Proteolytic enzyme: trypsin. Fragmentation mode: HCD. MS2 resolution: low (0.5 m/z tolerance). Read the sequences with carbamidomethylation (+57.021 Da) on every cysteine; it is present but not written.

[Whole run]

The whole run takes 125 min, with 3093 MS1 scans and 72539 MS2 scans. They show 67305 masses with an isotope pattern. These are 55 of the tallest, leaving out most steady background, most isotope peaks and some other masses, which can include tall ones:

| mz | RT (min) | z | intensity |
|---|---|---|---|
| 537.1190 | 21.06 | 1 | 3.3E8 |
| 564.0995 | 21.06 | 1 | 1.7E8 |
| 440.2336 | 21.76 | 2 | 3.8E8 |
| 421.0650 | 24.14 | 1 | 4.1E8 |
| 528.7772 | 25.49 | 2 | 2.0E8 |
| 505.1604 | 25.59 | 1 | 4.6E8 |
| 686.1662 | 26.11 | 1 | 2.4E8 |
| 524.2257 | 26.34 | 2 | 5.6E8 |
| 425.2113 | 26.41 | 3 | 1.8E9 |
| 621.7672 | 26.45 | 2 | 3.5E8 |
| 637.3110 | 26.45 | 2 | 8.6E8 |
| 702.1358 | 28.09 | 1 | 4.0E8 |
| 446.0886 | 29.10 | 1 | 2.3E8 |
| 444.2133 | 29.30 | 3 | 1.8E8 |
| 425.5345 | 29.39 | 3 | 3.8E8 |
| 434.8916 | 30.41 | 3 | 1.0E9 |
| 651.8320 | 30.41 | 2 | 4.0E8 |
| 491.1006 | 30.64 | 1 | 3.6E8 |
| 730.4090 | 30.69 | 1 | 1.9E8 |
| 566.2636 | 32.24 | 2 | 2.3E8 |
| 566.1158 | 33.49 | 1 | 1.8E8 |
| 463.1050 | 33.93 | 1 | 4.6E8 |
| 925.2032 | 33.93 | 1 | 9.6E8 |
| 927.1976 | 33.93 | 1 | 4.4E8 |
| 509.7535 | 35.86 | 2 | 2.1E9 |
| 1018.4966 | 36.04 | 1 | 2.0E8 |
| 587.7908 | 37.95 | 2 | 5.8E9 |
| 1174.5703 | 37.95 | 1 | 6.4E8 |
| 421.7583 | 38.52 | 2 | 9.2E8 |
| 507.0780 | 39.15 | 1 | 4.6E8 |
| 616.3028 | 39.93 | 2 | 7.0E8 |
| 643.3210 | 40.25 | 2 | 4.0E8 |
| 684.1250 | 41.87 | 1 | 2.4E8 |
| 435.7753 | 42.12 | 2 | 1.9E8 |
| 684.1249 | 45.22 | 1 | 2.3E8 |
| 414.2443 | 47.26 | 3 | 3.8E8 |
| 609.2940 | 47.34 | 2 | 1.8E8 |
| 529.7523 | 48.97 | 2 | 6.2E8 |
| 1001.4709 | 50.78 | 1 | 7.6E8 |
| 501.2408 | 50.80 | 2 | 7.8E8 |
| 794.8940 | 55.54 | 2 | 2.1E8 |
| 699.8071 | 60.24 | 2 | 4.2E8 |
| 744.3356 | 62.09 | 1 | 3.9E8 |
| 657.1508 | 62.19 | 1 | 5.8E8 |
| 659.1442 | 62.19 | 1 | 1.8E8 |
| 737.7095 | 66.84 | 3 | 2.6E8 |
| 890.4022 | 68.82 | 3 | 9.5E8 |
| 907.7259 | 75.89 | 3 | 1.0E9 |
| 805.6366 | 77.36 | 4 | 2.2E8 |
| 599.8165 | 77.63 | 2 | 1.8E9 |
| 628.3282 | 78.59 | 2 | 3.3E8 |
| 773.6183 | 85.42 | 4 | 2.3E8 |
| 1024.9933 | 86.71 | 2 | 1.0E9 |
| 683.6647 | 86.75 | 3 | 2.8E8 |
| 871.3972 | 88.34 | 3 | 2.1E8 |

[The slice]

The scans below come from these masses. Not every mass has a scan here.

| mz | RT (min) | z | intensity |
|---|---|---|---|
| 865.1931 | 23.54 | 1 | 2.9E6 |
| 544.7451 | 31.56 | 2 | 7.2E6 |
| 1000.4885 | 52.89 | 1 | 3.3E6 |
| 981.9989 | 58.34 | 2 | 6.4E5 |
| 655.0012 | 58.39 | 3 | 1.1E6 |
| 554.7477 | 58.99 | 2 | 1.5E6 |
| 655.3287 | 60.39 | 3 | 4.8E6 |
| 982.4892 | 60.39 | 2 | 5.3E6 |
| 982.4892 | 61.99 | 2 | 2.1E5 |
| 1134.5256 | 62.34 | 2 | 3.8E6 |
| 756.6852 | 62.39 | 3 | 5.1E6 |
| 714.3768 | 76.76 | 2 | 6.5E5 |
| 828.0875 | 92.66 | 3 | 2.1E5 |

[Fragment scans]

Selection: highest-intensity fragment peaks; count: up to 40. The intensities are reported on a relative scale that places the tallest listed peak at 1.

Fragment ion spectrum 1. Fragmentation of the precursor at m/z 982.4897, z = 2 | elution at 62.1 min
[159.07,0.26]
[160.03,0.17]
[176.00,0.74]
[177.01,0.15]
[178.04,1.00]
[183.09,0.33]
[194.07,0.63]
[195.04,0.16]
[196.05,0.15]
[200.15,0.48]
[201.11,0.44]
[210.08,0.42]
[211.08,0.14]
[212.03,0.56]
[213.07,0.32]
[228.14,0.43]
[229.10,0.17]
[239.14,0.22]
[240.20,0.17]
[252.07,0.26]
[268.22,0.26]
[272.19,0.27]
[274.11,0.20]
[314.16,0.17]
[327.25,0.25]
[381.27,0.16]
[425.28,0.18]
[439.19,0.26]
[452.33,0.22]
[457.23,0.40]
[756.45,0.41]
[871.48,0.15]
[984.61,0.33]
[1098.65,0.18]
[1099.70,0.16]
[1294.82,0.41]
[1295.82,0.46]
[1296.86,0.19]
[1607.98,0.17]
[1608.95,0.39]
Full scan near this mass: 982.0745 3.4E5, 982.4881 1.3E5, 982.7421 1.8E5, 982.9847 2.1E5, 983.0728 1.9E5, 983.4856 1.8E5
Explained peaks:
y2 +PR	272.19
y6	756.45
y7 +N[Deamidated]	871.48
y8 +I	984.61
y11 +PVD	1295.82
y14 +PDT	1608.95
b2 +NL	228.14
b2-18	210.08
a2	200.15
a4	425.28
y11 M+1	1296.86
Suggested sequence: NLQPDTPVDIN[Deamidated]QENIPR (prob. 90%)

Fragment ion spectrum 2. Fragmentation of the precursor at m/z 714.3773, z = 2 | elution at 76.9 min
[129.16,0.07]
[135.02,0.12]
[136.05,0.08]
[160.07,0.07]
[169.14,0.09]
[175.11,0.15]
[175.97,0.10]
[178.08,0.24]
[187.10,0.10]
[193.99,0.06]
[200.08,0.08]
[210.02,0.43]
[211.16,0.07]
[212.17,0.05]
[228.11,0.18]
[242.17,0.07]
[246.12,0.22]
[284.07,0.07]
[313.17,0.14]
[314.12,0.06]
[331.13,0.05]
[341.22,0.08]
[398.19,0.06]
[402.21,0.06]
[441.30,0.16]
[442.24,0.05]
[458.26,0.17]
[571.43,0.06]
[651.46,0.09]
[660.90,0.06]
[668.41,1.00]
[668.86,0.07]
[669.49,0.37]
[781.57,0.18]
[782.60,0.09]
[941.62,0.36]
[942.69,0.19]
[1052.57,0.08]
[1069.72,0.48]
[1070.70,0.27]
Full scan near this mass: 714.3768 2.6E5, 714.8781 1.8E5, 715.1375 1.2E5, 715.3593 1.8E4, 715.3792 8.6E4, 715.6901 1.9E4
Explained peaks:
y1 +R	175.11
y3 +PW	458.26
y4 +L	571.43
y5 +P	668.41
y6 +I	781.57
y7 +C	941.62
y8 +Q	1069.72
b3 +SGT	246.12
y3-17	441.30
y5-17	651.46
y8-17	1052.57
b3-18	228.11
b4-18	341.22
a4	331.13
y3-17 M+1	442.24
y6 M+1	782.60
y7 M+1	942.69
y8 M+1	1070.70
Suggested sequence: SGTIQCIPLPWR (prob. 99%)

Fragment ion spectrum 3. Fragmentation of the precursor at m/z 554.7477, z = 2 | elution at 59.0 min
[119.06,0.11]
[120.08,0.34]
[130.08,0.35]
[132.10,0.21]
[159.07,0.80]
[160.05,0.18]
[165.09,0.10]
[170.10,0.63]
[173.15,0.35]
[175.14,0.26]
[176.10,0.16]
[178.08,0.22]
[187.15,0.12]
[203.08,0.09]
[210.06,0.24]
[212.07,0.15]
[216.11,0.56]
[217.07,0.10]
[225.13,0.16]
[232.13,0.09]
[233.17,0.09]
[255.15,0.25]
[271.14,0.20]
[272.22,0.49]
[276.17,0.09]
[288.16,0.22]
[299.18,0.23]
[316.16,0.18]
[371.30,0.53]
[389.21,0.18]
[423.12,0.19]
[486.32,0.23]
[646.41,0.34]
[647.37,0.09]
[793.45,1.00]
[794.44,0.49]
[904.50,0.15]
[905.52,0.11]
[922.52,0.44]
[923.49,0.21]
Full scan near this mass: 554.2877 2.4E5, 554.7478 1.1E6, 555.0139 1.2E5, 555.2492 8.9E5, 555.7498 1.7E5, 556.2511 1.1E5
Explained peaks:
y1 +R	175.14
y2 +P	272.22
y3 +V	371.30
y4 +D	486.32
y5 +C	646.41
y6 +F	793.45
y7 +E	922.52
b2 +WE	316.16
y2-17	255.15
y7-18	904.50
b2-17	299.18
a2	288.16
Imm-F	120.08
y5 M+1	647.37
y6 M+1	794.44
y7-18 M+1	905.52
y7 M+1	923.49
Suggested sequence: WEFCDVPR (prob. 99%)

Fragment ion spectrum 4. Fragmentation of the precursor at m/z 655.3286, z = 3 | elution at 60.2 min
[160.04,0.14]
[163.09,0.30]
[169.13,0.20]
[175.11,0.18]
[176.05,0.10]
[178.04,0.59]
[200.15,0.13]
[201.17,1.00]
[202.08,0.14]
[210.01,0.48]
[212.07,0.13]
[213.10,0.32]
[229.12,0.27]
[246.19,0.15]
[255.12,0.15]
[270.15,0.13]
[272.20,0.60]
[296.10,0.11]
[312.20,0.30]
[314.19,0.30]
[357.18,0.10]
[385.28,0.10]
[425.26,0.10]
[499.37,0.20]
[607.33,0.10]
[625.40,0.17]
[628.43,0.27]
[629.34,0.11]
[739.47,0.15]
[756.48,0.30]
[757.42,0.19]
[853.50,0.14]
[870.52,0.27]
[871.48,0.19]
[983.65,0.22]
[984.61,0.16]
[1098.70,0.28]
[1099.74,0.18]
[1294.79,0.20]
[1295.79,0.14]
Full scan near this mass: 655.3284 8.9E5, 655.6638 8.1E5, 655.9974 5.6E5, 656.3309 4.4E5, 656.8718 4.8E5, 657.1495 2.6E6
Explained peaks:
y1 +R	175.11
y2 +P	272.20
y3 +I	385.28
y4 +N	499.37
y5 +E	628.43
y6 +Q	756.48
y7 +N	870.52
y8 +I	983.65
y9 +D	1098.70
y11 +PV	1294.79
b2 +N[Deamidated]L	229.12
b3 +Q	357.18
y2-17	255.12
y7-17	853.50
b2-17	212.07
a2	201.17
y6-17 or a7	739.47
y5 M+1	629.34
y6 M+1	757.42
y7 M+1	871.48
y8 M+1	984.61
y9 M+1	1099.74
y11 M+1	1295.79
Suggested sequence: N[Deamidated]LQPDTPVDINQENIPR (prob. 85%)

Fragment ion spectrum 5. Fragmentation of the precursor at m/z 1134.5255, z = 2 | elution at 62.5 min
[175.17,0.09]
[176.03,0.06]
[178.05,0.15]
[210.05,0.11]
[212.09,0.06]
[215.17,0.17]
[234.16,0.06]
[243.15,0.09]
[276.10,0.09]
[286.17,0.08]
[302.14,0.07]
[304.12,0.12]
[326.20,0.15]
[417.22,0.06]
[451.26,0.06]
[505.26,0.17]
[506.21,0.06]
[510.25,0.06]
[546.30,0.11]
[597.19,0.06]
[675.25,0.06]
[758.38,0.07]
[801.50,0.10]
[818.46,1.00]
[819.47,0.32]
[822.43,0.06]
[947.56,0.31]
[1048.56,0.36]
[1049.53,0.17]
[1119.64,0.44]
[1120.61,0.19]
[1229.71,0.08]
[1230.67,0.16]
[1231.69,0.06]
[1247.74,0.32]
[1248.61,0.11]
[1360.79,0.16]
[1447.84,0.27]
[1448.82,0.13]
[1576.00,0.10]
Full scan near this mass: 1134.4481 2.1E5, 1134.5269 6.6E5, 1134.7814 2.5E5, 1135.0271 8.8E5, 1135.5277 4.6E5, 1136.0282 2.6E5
Explained peaks:
y1 +R	175.17
y4 +ACV	505.26
y7 +PSE	818.46
y8 +E	947.56
y9 +T	1048.56
y10 +A	1119.64
y11 +Q	1247.74
y12 +L	1360.79
y13 +S	1447.84
y14 +Q	1576.00
b2 +EI	243.15
b5 +TSD	546.30
y3-17	417.22
y7-17	801.50
y11-18	1229.71
y11-17	1230.67
b3-18	326.20
a2	215.17
y4 M+1	506.21
y7 M+1	819.47
y9 M+1	1049.53
y10 M+1	1120.61
y11-17 M+1	1231.69
y11 M+1	1248.61
y13 M+1	1448.82
Suggested sequence: EITSDFQSLQATEPSEACVR (prob. 99%)

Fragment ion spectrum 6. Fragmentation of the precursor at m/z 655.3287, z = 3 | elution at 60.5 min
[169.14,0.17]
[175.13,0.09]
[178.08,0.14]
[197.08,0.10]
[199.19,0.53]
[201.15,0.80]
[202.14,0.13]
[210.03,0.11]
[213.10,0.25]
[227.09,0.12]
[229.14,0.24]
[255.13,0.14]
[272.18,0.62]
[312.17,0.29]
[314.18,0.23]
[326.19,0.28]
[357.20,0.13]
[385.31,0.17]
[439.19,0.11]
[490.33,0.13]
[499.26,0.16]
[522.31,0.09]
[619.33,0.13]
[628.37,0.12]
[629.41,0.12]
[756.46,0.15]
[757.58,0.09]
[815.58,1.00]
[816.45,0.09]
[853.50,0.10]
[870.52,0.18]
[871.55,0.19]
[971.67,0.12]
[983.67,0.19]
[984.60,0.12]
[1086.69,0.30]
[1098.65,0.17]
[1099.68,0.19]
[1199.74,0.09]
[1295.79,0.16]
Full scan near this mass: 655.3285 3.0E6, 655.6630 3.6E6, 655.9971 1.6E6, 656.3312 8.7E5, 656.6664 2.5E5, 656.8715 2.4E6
The same precursor as scan 4 and at about the same time. The peaks in common include that scan's y2, y3, y4, y5, y6, y7, y8 and y9.
Explained peaks:
y1 +R	175.13
y2 +P	272.18
y3 +I	385.31
y4 +N	499.26
y5 +E	628.37
y6 +Q	756.46
y7 +N	870.52
y8 +I	983.67
y9 +D	1098.65
b2 +N[Deamidated]L	229.14
b3 +Q	357.20
y2-17	255.13
y7-17	853.50
a2	201.15
y6 M+1	757.58
y8 M+1	984.60
Suggested sequence: N[Deamidated]LQPDTPVDINQENIPR (prob. 90%); alternatively NLQ[Deamidated]PDTPVDINQENIPR (prob. 5%)

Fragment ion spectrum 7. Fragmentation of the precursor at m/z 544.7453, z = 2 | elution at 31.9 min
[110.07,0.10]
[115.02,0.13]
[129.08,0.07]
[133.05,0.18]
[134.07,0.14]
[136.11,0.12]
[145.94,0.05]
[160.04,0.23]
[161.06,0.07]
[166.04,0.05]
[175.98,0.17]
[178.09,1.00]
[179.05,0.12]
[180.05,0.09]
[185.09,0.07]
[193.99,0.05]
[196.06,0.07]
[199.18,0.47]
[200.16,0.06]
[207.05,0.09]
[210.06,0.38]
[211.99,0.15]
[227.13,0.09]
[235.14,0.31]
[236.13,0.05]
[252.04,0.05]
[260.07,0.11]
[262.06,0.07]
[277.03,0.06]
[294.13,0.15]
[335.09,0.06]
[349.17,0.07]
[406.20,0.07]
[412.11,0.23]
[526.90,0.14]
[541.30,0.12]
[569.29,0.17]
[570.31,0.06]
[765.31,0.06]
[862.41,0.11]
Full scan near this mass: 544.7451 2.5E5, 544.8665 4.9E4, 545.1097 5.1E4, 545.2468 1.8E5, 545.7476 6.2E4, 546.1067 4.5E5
Explained peaks:
y2 +CD	294.13
y6	765.31
y7 +P	862.41
b2 +LI	227.13
a2	199.18
Imm-H	110.07
Imm-Y	136.11
Suggested sequence: LIPHNGYCD (prob. 60%)

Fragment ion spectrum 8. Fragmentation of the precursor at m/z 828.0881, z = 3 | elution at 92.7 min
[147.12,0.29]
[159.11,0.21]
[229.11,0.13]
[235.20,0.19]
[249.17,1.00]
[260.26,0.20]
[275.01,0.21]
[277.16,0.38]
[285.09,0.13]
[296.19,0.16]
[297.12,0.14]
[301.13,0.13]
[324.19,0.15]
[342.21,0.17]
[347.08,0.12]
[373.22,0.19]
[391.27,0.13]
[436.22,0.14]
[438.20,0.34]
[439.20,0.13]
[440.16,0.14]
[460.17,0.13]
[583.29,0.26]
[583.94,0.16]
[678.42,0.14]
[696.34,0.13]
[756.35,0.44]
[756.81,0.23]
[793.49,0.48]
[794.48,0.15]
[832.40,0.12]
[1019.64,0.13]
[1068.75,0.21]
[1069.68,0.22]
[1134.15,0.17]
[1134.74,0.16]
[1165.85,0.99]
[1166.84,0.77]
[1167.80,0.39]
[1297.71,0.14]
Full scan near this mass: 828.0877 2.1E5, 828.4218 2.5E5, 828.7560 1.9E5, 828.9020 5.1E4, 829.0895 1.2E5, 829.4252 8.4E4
Explained peaks:
y1 +K	147.12
y2 +L	260.26
y5(2+) +IDL	301.13
y9	1068.75
y10 +P	1165.85
b2 +YL	277.16
b3 +N	391.27
b12(2+)	756.35
b5-18	696.34
a2	249.17
y3 or b3-18	373.22
y10(2+) or y5-18	583.29
y10 M+1	1166.84
Suggested sequence: YLNCYVYGFHPPQIEIDLLK (prob. 90%)

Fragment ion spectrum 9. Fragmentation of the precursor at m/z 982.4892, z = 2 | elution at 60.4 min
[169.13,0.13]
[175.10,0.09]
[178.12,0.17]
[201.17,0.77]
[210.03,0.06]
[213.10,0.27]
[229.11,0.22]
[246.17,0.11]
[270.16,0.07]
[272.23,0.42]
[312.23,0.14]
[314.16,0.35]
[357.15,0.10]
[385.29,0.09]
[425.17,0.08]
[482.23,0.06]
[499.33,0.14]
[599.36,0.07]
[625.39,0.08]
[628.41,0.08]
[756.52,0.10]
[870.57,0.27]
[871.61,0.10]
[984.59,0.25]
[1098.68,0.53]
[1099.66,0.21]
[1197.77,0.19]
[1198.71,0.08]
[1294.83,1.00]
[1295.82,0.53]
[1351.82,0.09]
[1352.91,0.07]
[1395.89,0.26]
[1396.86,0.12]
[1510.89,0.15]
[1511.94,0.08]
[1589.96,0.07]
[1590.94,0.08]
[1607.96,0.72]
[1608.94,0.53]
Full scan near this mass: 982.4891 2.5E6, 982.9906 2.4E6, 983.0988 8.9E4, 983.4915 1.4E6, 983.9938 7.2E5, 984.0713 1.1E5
The same neutral mass as scan 4, in a different charge state and at about the same time. The peaks in common include that scan's y2, y3, y4, y5, y6, y7, y9 and y11.
Explained peaks:
y1 +R	175.10
y2 +P	272.23
y3 +I	385.29
y4 +N	499.33
y5 +E	628.41
y6 +Q	756.52
y7 +N	870.57
y9 +DI	1098.68
y10 +V	1197.77
y10(2+)	599.36
y11 +P	1294.83
y12 +T	1395.89
y13 +D	1510.89
y14 +P	1607.96
b2 +N[Deamidated]L	229.11
b3 +Q	357.15
y14-18	1589.96
y14-17	1590.94
a2	201.17
y7 M+1	871.61
y9 M+1	1099.66
y10 M+1	1198.71
y11 M+1	1295.82
y12 M+1	1396.86
y13 M+1	1511.94
y14 M+1	1608.94
Suggested sequence: N[Deamidated]LQPDTPVDINQENIPR (prob. 90%)

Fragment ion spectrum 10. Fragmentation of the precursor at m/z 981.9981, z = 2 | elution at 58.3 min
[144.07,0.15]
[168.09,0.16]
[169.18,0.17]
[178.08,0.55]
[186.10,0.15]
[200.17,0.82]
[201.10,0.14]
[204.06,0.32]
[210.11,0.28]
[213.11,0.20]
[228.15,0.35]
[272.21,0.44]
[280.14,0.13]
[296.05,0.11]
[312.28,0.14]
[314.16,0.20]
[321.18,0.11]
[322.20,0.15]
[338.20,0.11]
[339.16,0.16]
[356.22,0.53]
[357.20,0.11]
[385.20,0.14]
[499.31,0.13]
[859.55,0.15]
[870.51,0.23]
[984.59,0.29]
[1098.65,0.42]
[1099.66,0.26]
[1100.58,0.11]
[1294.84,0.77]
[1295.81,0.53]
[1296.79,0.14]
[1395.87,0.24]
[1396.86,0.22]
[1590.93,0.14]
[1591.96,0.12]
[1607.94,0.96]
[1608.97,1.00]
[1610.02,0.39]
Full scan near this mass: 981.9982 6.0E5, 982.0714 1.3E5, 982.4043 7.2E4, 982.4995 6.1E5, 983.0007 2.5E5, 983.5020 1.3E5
Relative to scan 9, this peptide measures about 0.98 Da lighter. Shared peaks include scan 9's y2, y3, y4, y7, y9, y11, y12 and y14.
Explained peaks:
y2 +PR	272.21
y3 +I	385.20
y4 +N	499.31
y7 +NQE	870.51
y9 +DI	1098.65
y11 +PV	1294.84
y12 +T	1395.87
y14 +PD	1607.94
b2 +NL	228.15
b3 +Q	356.22
y14-17	1590.93
y15-18(2+)	859.55
b2-18	210.11
b3-18	338.20
b3-17	339.16
a2	200.17
b3 M+1	357.20
y9 M+1	1099.66
y11 M+1	1295.81
y12 M+1	1396.86
y14-17 M+1	1591.96
y14 M+1	1608.97
Suggested sequence: NLQPDTPVDINQENIPR (prob. 99%)

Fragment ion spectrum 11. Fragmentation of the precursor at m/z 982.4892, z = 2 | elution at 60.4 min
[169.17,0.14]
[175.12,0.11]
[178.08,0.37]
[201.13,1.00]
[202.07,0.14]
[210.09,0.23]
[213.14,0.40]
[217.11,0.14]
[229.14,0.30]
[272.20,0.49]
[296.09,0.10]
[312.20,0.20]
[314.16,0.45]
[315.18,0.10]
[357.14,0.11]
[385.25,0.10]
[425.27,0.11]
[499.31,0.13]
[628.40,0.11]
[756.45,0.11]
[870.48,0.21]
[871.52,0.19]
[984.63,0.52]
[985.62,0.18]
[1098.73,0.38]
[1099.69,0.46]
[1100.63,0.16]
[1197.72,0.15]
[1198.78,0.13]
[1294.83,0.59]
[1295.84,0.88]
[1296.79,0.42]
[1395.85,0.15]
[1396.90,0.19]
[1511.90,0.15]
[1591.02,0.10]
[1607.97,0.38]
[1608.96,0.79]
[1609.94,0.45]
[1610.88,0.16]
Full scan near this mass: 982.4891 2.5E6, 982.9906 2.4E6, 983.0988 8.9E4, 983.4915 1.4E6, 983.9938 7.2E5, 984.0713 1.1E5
Explained peaks:
y1 +R	175.12
y2 +P	272.20
y3 +I	385.25
y4 +N	499.31
y5 +E	628.40
y6 +Q	756.45
y7 +N	870.48
y9 +DI	1098.73
y10 +V	1197.72
y11 +P	1294.83
y12 +T	1395.85
y14 +PD	1607.97
b2 +N[Deamidated]L	229.14
b3 +Q	357.14
y14-17	1591.02
a2	201.13
y10 M+1	1198.78
Suggested sequence: N[Deamidated]LQPDTPVDINQENIPR (prob. 45%); alternatively NLQPDTPVDIN[Deamidated]QENIPR (prob. 40%); alternatively NLQ[Deamidated]PDTPVDINQENIPR (prob. 5%); alternatively NLQPDTPVDINQ[Deamidated]ENIPR (prob. 5%)

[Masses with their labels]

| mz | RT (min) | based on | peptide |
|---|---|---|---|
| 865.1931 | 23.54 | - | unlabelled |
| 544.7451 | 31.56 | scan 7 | LIPHNGYCD (uncertain) |
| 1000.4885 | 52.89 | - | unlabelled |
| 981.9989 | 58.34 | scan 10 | NLQPDTPVDINQENIPR |
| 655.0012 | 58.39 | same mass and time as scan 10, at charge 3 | NLQPDTPVDINQENIPR |
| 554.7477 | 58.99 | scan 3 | WEFCDVPR |
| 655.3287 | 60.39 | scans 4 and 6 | N[Deamidated]LQPDTPVDINQENIPR (site uncertain) |
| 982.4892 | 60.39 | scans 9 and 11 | N[Deamidated]LQPDTPVDINQENIPR |
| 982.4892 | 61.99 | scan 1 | NLQPDTPVDIN[Deamidated]QENIPR |
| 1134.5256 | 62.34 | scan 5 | EITSDFQSLQATEPSEACVR |
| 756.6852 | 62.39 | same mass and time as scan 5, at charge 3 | EITSDFQSLQATEPSEACVR |
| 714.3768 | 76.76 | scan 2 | SGTIQCIPLPWR |
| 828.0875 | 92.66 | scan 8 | YLNCYVYGFHPPQIEIDLLK |